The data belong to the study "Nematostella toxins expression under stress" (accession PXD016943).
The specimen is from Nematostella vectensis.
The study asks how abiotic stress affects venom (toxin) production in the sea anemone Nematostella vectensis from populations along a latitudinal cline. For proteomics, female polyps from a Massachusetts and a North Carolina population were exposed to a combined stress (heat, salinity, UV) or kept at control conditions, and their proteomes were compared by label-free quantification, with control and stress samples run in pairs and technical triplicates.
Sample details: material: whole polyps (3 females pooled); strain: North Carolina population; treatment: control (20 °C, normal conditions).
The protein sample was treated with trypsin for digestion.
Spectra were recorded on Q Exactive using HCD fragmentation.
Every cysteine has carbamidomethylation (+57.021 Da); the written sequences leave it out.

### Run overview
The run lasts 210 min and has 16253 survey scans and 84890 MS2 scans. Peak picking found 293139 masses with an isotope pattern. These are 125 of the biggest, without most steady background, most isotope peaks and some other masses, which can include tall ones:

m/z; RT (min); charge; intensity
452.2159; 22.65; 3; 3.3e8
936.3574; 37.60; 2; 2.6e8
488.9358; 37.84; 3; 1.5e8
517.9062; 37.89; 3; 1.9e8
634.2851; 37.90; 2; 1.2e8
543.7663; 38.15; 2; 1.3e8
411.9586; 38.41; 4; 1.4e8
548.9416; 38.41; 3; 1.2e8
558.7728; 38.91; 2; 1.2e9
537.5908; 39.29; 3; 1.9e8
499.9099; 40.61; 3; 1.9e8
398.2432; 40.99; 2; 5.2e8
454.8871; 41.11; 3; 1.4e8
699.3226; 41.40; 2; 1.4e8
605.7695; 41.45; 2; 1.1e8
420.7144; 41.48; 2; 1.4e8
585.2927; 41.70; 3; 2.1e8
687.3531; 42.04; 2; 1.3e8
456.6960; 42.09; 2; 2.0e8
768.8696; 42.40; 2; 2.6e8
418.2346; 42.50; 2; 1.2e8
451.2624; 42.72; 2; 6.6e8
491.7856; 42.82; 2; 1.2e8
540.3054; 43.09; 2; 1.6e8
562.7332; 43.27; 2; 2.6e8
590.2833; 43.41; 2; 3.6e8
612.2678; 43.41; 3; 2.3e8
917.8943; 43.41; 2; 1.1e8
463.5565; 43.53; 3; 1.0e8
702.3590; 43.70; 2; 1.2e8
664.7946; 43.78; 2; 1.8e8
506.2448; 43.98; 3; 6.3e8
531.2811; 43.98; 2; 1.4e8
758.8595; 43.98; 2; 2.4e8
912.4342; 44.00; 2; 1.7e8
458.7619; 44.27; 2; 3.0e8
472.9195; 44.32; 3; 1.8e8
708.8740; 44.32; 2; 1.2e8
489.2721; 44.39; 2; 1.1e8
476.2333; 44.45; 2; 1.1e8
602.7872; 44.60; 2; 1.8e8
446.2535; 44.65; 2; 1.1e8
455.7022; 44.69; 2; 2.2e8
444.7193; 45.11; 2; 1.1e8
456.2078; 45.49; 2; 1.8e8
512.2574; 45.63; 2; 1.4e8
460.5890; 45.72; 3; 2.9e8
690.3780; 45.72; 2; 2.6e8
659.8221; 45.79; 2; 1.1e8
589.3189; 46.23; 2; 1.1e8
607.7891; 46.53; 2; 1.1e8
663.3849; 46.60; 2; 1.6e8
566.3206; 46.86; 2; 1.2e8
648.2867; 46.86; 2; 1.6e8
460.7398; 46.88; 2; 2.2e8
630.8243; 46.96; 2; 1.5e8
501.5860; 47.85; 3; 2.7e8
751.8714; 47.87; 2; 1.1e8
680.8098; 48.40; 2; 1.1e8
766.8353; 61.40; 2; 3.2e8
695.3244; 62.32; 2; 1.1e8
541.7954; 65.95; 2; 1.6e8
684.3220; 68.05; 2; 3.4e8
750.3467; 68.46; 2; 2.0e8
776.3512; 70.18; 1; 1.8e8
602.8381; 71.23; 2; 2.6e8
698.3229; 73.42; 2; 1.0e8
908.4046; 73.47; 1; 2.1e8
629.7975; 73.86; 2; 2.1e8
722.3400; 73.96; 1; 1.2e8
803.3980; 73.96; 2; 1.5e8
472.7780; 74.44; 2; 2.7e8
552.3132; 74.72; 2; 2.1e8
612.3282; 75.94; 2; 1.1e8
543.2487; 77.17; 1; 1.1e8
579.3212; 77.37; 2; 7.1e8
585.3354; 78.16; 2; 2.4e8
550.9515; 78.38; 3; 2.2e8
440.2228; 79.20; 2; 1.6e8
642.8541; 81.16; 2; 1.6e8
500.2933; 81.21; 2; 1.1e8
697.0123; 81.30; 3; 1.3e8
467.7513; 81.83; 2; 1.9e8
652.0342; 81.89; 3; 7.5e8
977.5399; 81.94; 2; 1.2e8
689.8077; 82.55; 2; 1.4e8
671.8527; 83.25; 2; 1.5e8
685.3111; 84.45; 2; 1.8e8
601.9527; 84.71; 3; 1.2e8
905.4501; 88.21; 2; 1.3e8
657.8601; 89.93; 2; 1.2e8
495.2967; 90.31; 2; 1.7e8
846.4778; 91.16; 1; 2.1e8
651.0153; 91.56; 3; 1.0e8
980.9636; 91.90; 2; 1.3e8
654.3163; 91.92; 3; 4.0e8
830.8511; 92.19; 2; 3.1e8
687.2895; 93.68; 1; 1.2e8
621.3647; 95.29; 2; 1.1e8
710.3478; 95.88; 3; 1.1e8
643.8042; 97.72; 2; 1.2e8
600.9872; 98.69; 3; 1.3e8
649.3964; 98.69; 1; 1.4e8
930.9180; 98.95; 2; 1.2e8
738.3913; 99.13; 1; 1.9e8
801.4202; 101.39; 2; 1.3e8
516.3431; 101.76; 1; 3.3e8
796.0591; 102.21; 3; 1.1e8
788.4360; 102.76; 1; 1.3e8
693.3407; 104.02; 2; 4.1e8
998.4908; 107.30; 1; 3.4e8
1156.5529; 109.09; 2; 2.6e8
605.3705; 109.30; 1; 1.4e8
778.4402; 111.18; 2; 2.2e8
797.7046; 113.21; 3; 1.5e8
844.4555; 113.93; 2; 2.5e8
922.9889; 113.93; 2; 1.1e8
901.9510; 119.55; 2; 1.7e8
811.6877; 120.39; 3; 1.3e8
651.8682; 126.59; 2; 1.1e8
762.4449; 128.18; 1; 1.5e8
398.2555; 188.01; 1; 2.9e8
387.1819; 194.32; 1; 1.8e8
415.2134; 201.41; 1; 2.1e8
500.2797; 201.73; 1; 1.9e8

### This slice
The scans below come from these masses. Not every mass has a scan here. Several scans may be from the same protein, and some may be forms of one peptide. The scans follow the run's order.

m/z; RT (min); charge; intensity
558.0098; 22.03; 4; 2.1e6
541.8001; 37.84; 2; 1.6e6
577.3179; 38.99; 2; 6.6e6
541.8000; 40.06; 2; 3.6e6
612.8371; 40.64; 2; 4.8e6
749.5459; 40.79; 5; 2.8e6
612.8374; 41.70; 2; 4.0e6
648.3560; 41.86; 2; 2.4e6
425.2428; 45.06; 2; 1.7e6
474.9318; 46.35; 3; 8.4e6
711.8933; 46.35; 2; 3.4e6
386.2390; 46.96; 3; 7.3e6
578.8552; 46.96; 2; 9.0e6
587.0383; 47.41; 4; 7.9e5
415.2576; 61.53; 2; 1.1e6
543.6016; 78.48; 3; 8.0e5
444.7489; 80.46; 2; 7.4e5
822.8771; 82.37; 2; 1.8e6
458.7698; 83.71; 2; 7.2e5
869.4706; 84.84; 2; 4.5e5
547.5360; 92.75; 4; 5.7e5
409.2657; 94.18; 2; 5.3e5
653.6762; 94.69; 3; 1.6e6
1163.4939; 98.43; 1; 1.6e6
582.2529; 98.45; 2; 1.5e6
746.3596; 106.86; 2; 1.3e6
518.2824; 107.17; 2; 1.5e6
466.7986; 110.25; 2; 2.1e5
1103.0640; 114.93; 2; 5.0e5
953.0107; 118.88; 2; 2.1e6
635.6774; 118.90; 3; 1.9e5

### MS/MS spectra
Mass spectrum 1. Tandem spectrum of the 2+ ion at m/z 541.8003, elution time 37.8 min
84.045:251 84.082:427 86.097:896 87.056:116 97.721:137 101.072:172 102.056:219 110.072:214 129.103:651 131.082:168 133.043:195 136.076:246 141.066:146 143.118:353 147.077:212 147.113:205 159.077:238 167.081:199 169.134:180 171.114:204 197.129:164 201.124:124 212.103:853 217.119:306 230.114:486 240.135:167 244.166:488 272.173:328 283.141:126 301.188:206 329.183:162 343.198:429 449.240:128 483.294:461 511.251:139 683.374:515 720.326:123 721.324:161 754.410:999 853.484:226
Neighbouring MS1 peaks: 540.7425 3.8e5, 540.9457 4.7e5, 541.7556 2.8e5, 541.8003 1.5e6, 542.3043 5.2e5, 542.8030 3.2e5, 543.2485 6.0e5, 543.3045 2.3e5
Fragment ions:
y1	147.113
y2	244.166
y5	483.294
y7	683.374
y8	754.410
y9	853.484
b2	159.077
b3	230.114
b4	329.183
y1-H2O	129.103
b2-H2O	141.066
b3-H2O	212.103
a2	131.082
a4	301.188
internal AV-CO	143.118
internal AV	171.114
internal PAA	240.135
immonium E-H2O	84.045
immonium K-NH3	84.082
immonium E	102.056
Suggested sequence: ASAVAAEPAAPK
Confidence: high, 99%

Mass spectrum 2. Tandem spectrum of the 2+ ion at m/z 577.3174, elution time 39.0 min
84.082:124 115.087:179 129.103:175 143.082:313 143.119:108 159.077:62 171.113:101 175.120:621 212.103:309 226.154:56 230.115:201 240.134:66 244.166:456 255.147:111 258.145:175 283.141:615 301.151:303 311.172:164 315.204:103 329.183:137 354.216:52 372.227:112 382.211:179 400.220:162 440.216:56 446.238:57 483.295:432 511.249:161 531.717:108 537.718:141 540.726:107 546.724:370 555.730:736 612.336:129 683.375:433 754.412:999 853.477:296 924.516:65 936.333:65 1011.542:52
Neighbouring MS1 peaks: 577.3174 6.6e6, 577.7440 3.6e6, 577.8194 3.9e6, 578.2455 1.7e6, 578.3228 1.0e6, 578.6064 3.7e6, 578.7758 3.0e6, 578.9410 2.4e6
Compared with scan 1, the neutral mass is about 71.03 Da heavier. The peaks in common include that scan's y2, y5, y7, y8 and y9. Shifted by that mass: that scan's b2 to 230.115 (b3 here), b3 to 301.151 (b4 here), b4 to 400.220 (b5 here).
Fragment ions:
y2	244.166
y3	315.204
y5	483.295
y6	612.336
y7	683.375
y8	754.412
y9	853.477
y10	924.516
y11	1011.542
b2	143.082
b3	230.115
b4	301.151
b5	400.220
y1-H2O	129.103
y2-H2O	226.154
b3-H2O	212.103
b4-H2O	283.141
b5-H2O	382.211
a2	115.087
a5	372.227
internal AV-CO	143.119
internal AS	159.077
internal AV	171.113
internal PAA	240.134
internal SAV	258.145
internal ASAV	329.183
immonium K-NH3	84.082
Suggested sequence: AASAVAAEPAAPK
Confidence: high, 99%

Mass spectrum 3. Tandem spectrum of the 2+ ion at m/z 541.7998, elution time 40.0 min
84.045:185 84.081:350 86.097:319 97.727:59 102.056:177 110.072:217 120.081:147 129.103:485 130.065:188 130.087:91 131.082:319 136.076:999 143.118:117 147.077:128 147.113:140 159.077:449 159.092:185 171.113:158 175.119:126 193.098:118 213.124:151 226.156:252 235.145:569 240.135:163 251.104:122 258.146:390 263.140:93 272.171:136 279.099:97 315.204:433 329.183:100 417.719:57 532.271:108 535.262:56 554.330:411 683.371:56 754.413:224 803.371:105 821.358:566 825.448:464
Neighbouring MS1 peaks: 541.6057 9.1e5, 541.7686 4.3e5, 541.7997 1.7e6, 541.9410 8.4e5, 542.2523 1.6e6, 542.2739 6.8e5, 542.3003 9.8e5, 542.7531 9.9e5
Fragment ions:
y1	147.113
y3	315.204
y7	683.371
y8	754.413
y9	825.448
b2	159.077
b3	258.146
b4	329.183
y1-H2O	129.103
y1-NH3	130.087
y2-H2O	226.156
b3-H2O	240.135
a2	131.082
immonium E-H2O	84.045
immonium K-NH3	84.081
immonium E	102.056
Suggested sequence: ASVAAAEPAAPK
Confidence: medium, 75%
Also possible: something unlisted, very low, 25%

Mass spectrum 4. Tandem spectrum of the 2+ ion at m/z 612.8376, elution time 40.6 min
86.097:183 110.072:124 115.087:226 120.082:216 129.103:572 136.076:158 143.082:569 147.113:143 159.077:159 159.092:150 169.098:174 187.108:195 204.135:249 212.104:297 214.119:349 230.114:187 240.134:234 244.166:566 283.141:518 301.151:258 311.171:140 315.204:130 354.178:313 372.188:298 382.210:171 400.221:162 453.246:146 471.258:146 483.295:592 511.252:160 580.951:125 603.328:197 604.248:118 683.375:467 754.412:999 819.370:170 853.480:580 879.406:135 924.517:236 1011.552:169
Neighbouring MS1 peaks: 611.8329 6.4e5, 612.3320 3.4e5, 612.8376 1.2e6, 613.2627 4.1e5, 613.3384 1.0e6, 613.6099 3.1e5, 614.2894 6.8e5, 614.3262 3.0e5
Against scan 2, the neutral mass is about 71.04 Da heavier. Shared peaks include scan 2's y2, y3, y5, y7, y8, y9, y10 and y11. Shifted by that mass: that scan's b3 to 301.151 (b4 here), b4 to 372.188 (b5 here), b5 to 471.258 (b6 here).
Fragment ions:
y1	147.113
y2	244.166
y3	315.204
y5	483.295
y7	683.375
y8	754.412
y9	853.480
y10	924.517
y11	1011.552
b2	143.082
b3	214.119
b4	301.151
b5	372.188
b6	471.258
y1-H2O	129.103
b4-H2O	283.141
b5-H2O	354.178
b6-H2O	453.246
a2	115.087
internal AS	159.077
internal PA	169.098
internal AAS-H2O	212.104
internal AAS	230.114
internal PAA	240.134
Suggested sequence: AAASAVAAEPAAPK
Confidence: high, 99%

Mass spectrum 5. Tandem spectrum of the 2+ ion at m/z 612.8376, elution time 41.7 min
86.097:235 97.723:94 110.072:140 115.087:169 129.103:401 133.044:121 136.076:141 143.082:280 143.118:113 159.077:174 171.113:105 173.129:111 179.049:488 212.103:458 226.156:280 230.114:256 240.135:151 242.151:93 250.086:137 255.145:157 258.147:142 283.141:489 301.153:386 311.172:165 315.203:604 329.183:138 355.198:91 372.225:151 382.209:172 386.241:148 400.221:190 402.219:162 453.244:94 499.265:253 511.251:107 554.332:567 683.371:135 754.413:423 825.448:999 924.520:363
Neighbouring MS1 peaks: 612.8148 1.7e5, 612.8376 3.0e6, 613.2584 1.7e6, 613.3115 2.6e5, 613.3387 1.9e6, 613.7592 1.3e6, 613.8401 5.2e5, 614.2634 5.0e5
Fragment ions:
y3	315.203
y4	386.241
y7	683.371
y8	754.413
y9	825.448
y10	924.520
b2	143.082
b4	301.153
b5	400.221
y1-H2O	129.103
y2-H2O	226.156
b4-H2O	283.141
b5-H2O	382.209
b6-H2O	453.244
a2	115.087
a5	372.225
internal VA-CO	143.118
internal AS	159.077
internal VA	171.113
internal AAS-H2O	212.103
internal AAS	230.114
internal PAA	240.135
internal VAA	242.151
internal ASV	258.147
internal AASV	329.183
Suggested sequence: AAASVAAAEPAAPK
Confidence: medium, 70%
Also possible: something unlisted, very low, 30%

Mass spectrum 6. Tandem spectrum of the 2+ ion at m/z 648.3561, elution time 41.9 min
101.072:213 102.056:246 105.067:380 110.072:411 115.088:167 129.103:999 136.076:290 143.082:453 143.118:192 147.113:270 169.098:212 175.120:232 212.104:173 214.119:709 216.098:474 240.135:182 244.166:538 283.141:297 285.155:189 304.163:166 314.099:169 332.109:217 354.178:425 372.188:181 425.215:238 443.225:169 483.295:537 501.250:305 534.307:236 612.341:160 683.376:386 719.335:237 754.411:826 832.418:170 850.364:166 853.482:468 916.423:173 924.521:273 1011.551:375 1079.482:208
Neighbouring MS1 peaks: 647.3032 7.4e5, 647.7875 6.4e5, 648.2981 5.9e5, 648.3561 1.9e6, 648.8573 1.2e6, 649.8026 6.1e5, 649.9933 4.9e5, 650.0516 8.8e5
Relative to scan 4, this peptide measures about 71.04 Da heavier. The peaks in common include that scan's y1, y2, y5, y7, y8, y9, y10 and y11. Moved by the same mass: that scan's b4 to 372.188 (b5 here), b5 to 443.225 (b6 here).
Fragment ions:
y1	147.113
y2	244.166
y5	483.295
y6	612.341
y7	683.376
y8	754.411
y9	853.482
y10	924.521
y11	1011.551
b2	143.082
b3	214.119
b4	285.155
b5	372.188
b6	443.225
y1-H2O	129.103
b5-H2O	354.178
b6-H2O	425.215
a2	115.088
internal PA	169.098
internal PAA	240.135
immonium E	102.056
Suggested sequence: AAAASAVAAEPAAPK
Confidence: high, 99%

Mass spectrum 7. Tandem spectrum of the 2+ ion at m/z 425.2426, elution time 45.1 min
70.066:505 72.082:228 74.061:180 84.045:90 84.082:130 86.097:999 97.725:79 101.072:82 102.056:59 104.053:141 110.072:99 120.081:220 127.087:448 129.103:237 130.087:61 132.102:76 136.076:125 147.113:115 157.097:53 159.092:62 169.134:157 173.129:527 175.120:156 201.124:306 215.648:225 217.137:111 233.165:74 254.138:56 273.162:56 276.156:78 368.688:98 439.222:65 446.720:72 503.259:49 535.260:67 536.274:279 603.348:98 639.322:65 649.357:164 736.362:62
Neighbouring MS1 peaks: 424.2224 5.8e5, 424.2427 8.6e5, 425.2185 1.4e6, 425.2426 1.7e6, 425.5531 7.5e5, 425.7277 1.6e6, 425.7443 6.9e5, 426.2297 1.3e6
Fragment ions:
y1	147.113
y2	276.156
y3	439.222
y4	536.274
y5	649.357
b2	201.124
y1-H2O	129.103
y1-NH3	130.087
a1	74.061
a2	173.129
immonium P	70.066
immonium V	72.082
immonium E-H2O	84.045
immonium K-NH3	84.082
immonium L/I	86.097
immonium E	102.056
immonium Y	136.076
Suggested sequence: TVIPYEK
Confidence: fairly high, 90%
Also possible: TVLPYEK, very low, 5%
Leucine and isoleucine cannot be told apart here.

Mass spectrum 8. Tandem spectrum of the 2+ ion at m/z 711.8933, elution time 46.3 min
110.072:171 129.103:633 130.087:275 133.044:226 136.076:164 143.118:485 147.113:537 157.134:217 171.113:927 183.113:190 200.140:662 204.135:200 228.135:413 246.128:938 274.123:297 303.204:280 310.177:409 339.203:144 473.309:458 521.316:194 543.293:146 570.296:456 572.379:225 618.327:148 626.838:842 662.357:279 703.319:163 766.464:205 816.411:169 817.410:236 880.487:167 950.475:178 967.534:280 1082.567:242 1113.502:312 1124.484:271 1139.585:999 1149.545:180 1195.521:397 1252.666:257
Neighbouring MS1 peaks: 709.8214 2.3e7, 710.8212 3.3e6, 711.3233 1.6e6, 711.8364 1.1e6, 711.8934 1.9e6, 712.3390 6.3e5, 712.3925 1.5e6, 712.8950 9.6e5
Fragment ions:
y1	147.113
y3	303.204
y5	473.309
y6	572.379
y8	766.464
y10	967.534
y11	1082.567
y12	1139.585
y12 2+	570.296
y13	1252.666
y13 2+	626.838
y14 2+	662.357
b2	171.113
b10	950.475
y1-H2O	129.103
y1-NH3	130.087
y13-NH3 2+	618.327
a2	143.118
internal GLG	228.135
immonium H	110.072
Suggested sequence: VAIGDSNGHVGLGVK
Confidence: high, 99%

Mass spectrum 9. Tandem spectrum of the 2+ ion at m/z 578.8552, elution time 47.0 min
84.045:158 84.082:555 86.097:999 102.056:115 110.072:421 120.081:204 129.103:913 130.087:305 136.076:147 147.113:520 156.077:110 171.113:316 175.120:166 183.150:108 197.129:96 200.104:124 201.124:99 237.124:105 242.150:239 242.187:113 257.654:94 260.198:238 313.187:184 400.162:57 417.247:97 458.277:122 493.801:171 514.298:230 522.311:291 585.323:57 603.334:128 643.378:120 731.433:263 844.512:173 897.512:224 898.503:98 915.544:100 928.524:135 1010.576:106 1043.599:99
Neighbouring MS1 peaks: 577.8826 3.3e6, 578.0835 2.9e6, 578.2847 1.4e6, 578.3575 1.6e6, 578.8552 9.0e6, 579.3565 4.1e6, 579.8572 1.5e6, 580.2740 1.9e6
Fragment ions:
y1	147.113
y2	260.198
y5	603.334
y6	731.433
y7	844.512
y8	915.544
y8 2+	458.277
y9 2+	493.801
y10	1043.599
y10 2+	522.311
b2	171.113
b3	242.150
b4	313.187
b9	897.512
b10	1010.576
y1-H2O	129.103
y1-NH3	130.087
y2-H2O	242.187
y5-H2O	585.323
internal GAA	200.104
immonium E-H2O	84.045
immonium K-NH3	84.082
immonium L/I	86.097
immonium E	102.056
Suggested sequence: LGAALKDEVLK
Confidence: high, 99%

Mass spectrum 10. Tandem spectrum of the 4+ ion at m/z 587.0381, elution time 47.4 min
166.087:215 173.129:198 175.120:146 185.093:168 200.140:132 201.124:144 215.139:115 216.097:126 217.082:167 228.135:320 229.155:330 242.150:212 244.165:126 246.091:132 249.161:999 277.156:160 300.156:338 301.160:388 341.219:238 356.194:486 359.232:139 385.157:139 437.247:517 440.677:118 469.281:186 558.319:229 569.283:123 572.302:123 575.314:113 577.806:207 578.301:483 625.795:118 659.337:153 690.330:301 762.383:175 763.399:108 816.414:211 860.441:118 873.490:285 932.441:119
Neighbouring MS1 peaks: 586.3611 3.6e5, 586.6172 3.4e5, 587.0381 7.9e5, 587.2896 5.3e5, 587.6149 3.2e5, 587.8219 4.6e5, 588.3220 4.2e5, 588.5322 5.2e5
Fragment ions:
y12 2+	625.795
y19 3+	690.330
b2	277.156
a2	249.161
Suggested sequence: YIDGEKEFLNEDEGTKATASK
Confidence: low, 60%
Also possible: something unlisted, low, 40%

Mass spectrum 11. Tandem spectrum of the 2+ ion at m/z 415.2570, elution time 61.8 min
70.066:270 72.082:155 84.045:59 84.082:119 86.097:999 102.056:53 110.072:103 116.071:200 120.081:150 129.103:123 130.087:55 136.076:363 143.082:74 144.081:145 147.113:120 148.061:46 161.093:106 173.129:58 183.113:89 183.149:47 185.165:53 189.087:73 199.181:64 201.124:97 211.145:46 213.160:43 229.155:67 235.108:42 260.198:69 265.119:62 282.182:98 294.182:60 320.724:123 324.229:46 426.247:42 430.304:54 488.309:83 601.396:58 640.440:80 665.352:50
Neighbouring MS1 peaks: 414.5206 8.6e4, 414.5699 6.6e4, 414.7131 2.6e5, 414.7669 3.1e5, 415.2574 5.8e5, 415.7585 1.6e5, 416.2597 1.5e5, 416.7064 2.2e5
Fragment ions:
y1	147.113
y2	260.198
y4	488.309
y5	601.396
y1-H2O	129.103
y1-NH3	130.087
a1	102.056
a2	201.124
immonium V	72.082
immonium E-H2O	84.045
immonium K-NH3	84.082
immonium L/I	86.097
Suggested sequence: EVIVELK
Confidence: fairly high, 95%

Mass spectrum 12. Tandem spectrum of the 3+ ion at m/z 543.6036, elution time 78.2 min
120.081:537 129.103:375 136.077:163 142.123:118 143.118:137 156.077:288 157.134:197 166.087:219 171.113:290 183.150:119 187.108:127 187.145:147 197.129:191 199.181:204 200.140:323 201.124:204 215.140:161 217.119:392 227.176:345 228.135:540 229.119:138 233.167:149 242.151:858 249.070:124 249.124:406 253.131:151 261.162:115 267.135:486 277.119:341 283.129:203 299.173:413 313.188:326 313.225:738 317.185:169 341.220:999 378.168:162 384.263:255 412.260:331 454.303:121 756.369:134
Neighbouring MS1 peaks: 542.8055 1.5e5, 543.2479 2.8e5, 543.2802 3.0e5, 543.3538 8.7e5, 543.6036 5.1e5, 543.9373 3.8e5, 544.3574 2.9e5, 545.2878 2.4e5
Fragment ions:
y1	156.077
y2	253.131
y6	756.369
b2	215.140
b2-H2O	197.129
a2	187.145
immonium Y	136.077
Suggested sequence: LTDIDVTDPDKYPH
Confidence: low, 60%
Also possible: something unlisted, low, 40%

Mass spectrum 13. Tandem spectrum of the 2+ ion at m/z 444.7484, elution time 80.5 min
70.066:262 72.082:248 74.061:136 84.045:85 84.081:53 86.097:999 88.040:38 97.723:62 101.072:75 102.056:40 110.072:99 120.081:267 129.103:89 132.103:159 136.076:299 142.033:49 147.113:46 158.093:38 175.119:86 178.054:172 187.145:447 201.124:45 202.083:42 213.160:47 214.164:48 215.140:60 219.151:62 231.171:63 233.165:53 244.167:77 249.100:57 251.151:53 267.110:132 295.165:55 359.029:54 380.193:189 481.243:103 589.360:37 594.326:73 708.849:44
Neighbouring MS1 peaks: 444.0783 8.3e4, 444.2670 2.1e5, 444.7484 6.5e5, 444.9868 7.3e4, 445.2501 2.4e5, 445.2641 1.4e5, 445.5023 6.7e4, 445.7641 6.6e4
Fragment ions:
y1	132.103
y2	295.165
b2	215.140
b4	481.243
b5	594.326
a1	74.061
a2	187.145
internal EH-H2O	249.100
internal HI	251.151
internal EH	267.110
internal LEH	380.193
immonium E-H2O	84.045
immonium L/I	86.097
immonium E	102.056
immonium H	110.072
immonium Y	136.076
Suggested sequence: TLEHIYL
Confidence: very low, 35%
Also possible: something unlisted, medium, 65%

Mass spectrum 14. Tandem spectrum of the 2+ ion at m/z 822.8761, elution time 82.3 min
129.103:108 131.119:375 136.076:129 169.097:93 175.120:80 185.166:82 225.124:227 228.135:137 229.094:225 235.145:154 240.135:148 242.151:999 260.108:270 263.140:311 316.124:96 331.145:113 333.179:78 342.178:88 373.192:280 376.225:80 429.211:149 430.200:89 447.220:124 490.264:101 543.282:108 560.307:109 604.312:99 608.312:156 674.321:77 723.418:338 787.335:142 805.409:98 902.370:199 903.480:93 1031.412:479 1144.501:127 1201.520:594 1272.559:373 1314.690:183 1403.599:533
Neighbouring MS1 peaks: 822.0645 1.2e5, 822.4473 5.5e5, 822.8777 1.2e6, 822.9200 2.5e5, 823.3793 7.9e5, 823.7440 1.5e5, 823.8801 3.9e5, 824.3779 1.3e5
Fragment ions:
y1	175.120
y7	902.370
y8	1031.412
y9	1144.501
y10	1201.520
y11	1272.559
y12	1403.599
b2	242.151
b3	373.192
y4-NH3	447.220
b2-NH3	225.124
internal QM	260.108
internal QMA	331.145
immonium Y	136.076
Suggested sequence: LQMAGIEDCYTSTR
Confidence: high, 99%

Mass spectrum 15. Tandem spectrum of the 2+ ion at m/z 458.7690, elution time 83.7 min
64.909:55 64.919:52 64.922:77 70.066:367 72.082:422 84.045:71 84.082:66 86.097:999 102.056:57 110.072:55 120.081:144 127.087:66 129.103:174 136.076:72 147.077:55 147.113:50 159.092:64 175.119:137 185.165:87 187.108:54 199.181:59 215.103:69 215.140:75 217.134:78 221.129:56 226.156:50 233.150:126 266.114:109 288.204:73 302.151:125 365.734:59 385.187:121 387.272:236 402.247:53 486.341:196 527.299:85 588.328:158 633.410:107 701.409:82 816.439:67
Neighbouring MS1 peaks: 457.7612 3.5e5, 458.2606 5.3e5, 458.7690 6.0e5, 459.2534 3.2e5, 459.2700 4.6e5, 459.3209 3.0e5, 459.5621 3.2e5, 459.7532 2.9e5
Fragment ions: none
Suggested sequence: no confident match

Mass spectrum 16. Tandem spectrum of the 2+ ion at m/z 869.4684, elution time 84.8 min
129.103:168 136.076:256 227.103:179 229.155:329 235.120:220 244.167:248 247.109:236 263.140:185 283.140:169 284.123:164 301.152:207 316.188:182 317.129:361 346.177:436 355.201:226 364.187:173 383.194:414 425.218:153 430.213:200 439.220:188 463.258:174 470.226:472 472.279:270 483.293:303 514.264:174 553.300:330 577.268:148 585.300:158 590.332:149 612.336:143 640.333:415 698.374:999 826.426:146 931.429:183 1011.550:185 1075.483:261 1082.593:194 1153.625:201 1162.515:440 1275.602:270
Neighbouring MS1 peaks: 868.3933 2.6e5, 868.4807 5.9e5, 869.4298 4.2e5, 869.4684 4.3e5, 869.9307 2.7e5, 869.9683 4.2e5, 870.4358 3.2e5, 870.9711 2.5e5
Compared with scan 6, this peptide measures about 442.22 Da heavier. The peaks in common include that scan's y2, y5, y6 and y11. Moved by the same mass: scan 6's b2 to 585.300 (b8 here).
Fragment ions:
y2	244.167
y5	483.293
y6	612.336
y11	1011.550
y12	1082.593
y13	1153.625
b4	301.152
b7	514.264
b8	585.300
y1-H2O	129.103
b4-H2O	283.140
b6-H2O	425.218
Suggested sequence: SAAAAAAAAASAVAAEPAAPK
Confidence: fairly high, 90%

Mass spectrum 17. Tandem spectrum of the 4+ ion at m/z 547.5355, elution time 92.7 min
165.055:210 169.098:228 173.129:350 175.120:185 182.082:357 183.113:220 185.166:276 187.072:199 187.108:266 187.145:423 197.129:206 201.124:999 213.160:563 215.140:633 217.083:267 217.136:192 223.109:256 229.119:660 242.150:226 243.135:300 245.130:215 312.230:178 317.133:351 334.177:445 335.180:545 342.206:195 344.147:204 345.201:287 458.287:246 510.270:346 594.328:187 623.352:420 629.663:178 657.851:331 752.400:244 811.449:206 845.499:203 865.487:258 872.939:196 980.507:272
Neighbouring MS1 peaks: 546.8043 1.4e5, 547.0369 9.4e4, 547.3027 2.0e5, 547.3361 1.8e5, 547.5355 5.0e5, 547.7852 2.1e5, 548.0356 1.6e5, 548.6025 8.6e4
Fragment ions:
y7	811.449
y11 2+	657.851
y15 2+	872.939
b2	215.140
b2-H2O	197.129
a2	187.145
Suggested sequence: LTDIDVTDPDKYPHMLSVK
Confidence: low, 60%
Also possible: something unlisted, low, 40%

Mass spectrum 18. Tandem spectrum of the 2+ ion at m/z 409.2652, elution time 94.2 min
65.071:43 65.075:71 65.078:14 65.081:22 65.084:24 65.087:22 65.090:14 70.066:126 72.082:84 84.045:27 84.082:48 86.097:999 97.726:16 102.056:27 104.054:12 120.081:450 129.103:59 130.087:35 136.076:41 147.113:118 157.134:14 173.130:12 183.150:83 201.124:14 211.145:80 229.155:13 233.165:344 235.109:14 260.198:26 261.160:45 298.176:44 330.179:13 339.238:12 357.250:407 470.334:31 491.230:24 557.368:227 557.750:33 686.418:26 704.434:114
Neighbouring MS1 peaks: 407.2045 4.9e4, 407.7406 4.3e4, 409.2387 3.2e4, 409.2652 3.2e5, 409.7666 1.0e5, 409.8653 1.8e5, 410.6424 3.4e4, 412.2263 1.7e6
Fragment ions:
y1	147.113
y2	260.198
y3	357.250
y4	470.334
y5	557.368
y6	704.434
b2	261.160
y1-H2O	129.103
y1-NH3	130.087
y3-H2O	339.238
y6-H2O	686.418
b3-H2O	330.179
a2	233.165
internal SL-CO	173.130
internal LP-CO	183.150
internal SL	201.124
internal LP	211.145
internal FS	235.109
internal SLP	298.176
immonium P	70.066
immonium K-NH3	84.082
immonium L/I	86.097
immonium F	120.081
Suggested sequence: LFSLPIK
Confidence: high, 99%

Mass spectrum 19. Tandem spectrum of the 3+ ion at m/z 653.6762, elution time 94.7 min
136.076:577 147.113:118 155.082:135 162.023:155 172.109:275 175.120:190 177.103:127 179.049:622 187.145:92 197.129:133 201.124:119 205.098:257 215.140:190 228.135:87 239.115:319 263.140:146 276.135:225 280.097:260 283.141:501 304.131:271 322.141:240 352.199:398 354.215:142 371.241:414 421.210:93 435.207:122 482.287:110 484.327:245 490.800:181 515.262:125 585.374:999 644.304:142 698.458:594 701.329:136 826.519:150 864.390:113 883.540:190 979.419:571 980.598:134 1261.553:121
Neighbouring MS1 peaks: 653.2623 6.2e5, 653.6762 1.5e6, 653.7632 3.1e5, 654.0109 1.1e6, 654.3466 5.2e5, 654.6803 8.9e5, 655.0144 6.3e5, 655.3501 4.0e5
Fragment ions:
y1	175.120
y3	371.241
y4	484.327
y5	585.374
y6	698.458
y7	826.519
y8	883.540
y9	980.598
y9 2+	490.800
b2	239.115
b3	352.199
b4	515.262
b5	644.304
b6	701.329
b7	864.390
b8	979.419
b11	1261.553
y3-NH3	354.215
y9-NH3 2+	482.287
internal PG	155.082
internal IT-CO	187.145
internal PV	197.129
internal IT	215.140
internal PGQ	283.141
immonium Y	136.076
Suggested sequence: THLYEGYDPGQITLPVR
Confidence: high, 99%

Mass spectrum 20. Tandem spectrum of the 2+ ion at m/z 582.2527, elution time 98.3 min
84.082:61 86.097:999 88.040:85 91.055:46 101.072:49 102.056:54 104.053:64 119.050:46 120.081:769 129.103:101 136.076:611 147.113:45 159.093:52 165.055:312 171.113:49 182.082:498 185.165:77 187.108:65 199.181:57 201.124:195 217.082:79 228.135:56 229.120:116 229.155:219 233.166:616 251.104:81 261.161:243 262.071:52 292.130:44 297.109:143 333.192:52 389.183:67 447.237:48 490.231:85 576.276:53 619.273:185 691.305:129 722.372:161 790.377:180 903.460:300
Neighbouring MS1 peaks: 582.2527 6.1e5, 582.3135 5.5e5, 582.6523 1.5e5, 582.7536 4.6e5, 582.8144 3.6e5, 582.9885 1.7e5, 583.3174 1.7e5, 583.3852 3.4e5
Fragment ions:
y1	182.082
y2	297.109
b4	490.231
b5	619.273
a2	171.113
internal PYQ	389.183
immonium D	88.040
immonium Q	101.072
immonium E	102.056
immonium F	120.081
immonium Y	136.076
Suggested sequence: TPYQEFTDY
Confidence: high, 99%

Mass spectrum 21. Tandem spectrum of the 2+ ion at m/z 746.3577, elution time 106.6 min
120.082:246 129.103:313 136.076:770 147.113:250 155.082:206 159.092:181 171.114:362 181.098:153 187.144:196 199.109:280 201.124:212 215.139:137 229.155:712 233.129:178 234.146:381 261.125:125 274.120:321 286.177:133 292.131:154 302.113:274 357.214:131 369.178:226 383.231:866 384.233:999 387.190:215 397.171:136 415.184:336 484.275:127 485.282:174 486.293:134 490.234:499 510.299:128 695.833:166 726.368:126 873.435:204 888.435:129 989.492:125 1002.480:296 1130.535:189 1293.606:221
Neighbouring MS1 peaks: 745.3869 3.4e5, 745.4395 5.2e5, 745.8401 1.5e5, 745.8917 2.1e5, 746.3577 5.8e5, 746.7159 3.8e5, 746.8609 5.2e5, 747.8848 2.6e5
Fragment ions:
y1	147.113
y2	234.146
y4	510.299
y6	726.368
y7	873.435
y8	1002.480
y9	1130.535
y10	1293.606
y11 2+	695.833
b2	199.109
b4	490.234
y1-H2O	129.103
b2-H2O	181.098
a2	171.114
immonium F	120.082
immonium Y	136.076
Suggested sequence: TPYQEFTDYLSK
Confidence: high, 99%

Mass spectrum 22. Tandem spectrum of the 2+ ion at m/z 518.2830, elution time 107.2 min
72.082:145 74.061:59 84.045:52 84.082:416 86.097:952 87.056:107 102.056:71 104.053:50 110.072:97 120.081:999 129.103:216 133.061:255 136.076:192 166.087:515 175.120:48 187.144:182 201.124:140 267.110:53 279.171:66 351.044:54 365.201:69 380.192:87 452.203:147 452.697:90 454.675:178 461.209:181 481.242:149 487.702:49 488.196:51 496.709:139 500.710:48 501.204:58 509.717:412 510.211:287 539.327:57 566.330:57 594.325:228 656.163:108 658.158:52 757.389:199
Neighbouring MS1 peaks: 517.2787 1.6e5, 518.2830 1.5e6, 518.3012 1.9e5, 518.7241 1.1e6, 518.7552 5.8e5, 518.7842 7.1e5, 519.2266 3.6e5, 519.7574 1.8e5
Fragment ions:
y1	166.087
y2	279.171
b4	481.242
b5	594.325
b6	757.389
a1	74.061
a2	187.144
a5	566.330
internal EH	267.110
internal LEH	380.192
immonium E-H2O	84.045
immonium L/I	86.097
immonium E	102.056
immonium H	110.072
immonium F	120.081
immonium Y	136.076
Suggested sequence: TLEHIYLF
Confidence: fairly high, 95%

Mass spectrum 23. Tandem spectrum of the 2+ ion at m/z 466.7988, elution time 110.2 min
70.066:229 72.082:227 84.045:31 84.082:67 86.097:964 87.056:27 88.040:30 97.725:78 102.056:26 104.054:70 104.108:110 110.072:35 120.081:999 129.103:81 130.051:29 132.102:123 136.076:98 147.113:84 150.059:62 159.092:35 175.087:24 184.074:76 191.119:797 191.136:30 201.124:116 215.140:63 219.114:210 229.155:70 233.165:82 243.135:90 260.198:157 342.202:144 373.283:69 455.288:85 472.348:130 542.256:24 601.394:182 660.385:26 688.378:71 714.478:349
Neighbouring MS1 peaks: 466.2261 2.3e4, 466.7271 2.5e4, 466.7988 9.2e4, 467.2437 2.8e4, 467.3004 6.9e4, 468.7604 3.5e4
Fragment ions:
y1	147.113
y2	260.198
y3	373.283
y4	472.348
y5	601.394
y6	714.478
b2	219.114
y1-H2O	129.103
a2	191.119
internal LE-CO	215.140
internal LE	243.135
internal LEV	342.202
internal LEVL	455.288
immonium V	72.082
immonium E-H2O	84.045
immonium K-NH3	84.082
immonium L/I	86.097
immonium E	102.056
immonium F	120.081
Suggested sequence: AFLEVLLK
Confidence: high, 99%

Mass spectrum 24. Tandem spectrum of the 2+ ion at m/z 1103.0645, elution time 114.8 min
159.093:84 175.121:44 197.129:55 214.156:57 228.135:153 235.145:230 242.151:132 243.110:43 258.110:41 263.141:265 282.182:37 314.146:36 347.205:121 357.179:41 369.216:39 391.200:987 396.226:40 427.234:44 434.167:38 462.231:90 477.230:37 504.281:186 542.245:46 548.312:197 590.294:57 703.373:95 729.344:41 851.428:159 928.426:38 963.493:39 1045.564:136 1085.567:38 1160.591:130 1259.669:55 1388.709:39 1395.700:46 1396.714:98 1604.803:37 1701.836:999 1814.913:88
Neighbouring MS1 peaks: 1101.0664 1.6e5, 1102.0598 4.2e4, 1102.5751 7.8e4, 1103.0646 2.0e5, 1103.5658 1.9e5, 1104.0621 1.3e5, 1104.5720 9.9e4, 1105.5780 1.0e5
Fragment ions:
y1	175.121
y3	347.205
y4	462.231
y5	590.294
y6	703.373
y9	1045.564
y10	1160.591
y11	1259.669
y12	1388.709
y14	1604.803
y15	1701.836
y15 2+	851.428
y16	1814.913
b2	263.141
b3	391.200
b4	504.281
y17-NH3 2+	963.493
b8-H2O	928.426
a2	235.145
internal QL-CO	214.156
internal VQ	228.135
internal QL	242.151
internal LQD	357.179
internal PSEEV	542.245
Suggested sequence: YVQLPSEEVDTQLLQDATR
Confidence: high, 99%

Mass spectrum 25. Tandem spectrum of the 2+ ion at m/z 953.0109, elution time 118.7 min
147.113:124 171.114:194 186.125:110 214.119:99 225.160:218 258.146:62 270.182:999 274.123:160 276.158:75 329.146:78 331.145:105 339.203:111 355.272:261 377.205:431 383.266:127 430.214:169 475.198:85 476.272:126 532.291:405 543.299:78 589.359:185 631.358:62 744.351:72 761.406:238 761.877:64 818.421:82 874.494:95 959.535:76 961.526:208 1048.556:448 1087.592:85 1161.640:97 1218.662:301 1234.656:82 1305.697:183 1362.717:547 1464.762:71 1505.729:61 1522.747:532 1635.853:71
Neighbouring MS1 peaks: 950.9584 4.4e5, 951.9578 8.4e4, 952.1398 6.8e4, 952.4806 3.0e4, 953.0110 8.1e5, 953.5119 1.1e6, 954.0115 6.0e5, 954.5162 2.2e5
Fragment ions:
y1	147.113
y2	276.158
y3	377.205
y4	476.272
y5	589.359
y7	761.406
y8	874.494
y9	961.526
y10	1048.556
y11	1161.640
y12	1218.662
y13	1305.697
y14	1362.717
y15	1522.747
y15 2+	761.877
y16 2+	818.421
b2	171.114
b3	270.182
b4	383.266
b5	543.299
y2-H2O	258.146
y15-NH3	1505.729
a4	355.272
internal IC	274.123
internal ICG	331.145
internal GVIC	430.214
Suggested sequence: IGVICGSGLSSLGDLVTEK
Confidence: high, 99%

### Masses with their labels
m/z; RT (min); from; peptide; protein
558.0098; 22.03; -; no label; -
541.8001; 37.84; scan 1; ASAVAAEPAAPK; Small ribosomal subunit protein uS5 (A7RJJ7)
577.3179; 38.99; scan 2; AASAVAAEPAAPK; Small ribosomal subunit protein uS5 (A7RJJ7)
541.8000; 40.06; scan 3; ASVAAAEPAAPK (uncertain); -
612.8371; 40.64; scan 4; AAASAVAAEPAAPK; Small ribosomal subunit protein uS5 (A7RJJ7)
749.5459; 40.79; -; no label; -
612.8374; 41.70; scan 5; AAASVAAAEPAAPK (uncertain); -
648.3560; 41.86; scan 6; AAAASAVAAEPAAPK; Small ribosomal subunit protein uS5 (A7RJJ7)
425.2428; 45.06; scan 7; TVIPYEK; Purine nucleoside phosphorylase (A7S700)
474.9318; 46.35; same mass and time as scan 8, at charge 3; VAIGDSNGHVGLGVK; Small ribosomal subunit protein uS5 (A7RJJ7)
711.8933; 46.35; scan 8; VAIGDSNGHVGLGVK; Small ribosomal subunit protein uS5 (A7RJJ7)
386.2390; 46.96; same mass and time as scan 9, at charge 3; LGAALKDEVLK; Small ribosomal subunit protein uS5 (A7RJJ7)
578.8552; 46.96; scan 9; LGAALKDEVLK; Small ribosomal subunit protein uS5 (A7RJJ7)
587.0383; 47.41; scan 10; YIDGEKEFLNEDEGTKATASK (uncertain); Bifunctional lysine-specific demethylase and histidyl-hydroxylase (A7SRW5), if the peptide is right
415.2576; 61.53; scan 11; EVIVELK; U6 snRNA-associated Sm-like protein LSm2 (A7SNR1)
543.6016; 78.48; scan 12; LTDIDVTDPDKYPH (uncertain); U6 snRNA-associated Sm-like protein LSm2 (A7SNR1), if the peptide is right
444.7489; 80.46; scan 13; TLEHIYL (only a guess); Small ribosomal subunit protein uS5 (A7RJJ7), if the peptide is right
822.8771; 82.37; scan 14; LQMAGIEDCYTSTR; Small ribosomal subunit protein uS5 (A7RJJ7)
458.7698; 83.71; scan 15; no label; -
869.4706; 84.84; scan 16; SAAAAAAAAASAVAAEPAAPK; Small ribosomal subunit protein uS5 (A7RJJ7)
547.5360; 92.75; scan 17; LTDIDVTDPDKYPHMLSVK (uncertain); U6 snRNA-associated Sm-like protein LSm2 (A7SNR1), if the peptide is right
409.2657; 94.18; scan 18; LFSLPIK; Small ribosomal subunit protein uS5 (A7RJJ7)
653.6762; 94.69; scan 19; THLYEGYDPGQITLPVR; Purine nucleoside phosphorylase (A7S700)
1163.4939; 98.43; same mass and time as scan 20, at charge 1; TPYQEFTDY; Small ribosomal subunit protein uS5 (A7RJJ7)
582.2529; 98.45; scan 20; TPYQEFTDY; Small ribosomal subunit protein uS5 (A7RJJ7)
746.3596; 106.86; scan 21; TPYQEFTDYLSK; Small ribosomal subunit protein uS5 (A7RJJ7)
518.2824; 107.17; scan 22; TLEHIYLF; Small ribosomal subunit protein uS5 (A7RJJ7)
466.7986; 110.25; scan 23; AFLEVLLK; Bifunctional lysine-specific demethylase and histidyl-hydroxylase (A7SRW5)
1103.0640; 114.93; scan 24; YVQLPSEEVDTQLLQDATR; U6 snRNA-associated Sm-like protein LSm2 (A7SNR1)
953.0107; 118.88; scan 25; IGVICGSGLSSLGDLVTEK; Purine nucleoside phosphorylase (A7S700)
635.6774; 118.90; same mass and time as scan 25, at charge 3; IGVICGSGLSSLGDLVTEK; Purine nucleoside phosphorylase (A7S700)

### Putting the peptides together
- Scans 1, 2, 4, 6, 8, 9, 14, 16, 18, 20, 21 and 22: 12 peptides of Small ribosomal subunit protein uS5 (NEMVEDRAFT_v1g178799, A7RJJ7). These scans cover residues 61-73, 82-92, 112-126, 198-211, 248-259 and 266-286 of its 288 residues. Scan 13 may belong here too.
- Scans 7, 19 and 25: 3 peptides of Purine nucleoside phosphorylase (NEMVEDRAFT_v1g207799, A7S700). These scans cover residues 38-63 and 96-112 of its 295 residues.
- Scans 11 and 24: 2 peptides of U6 snRNA-associated Sm-like protein LSm2 (NEMVEDRAFT_v1g172574, A7SNR1). These scans cover residues 14-20 and 69-87 of its 95 residues. Scans 12 and 17 may belong here too.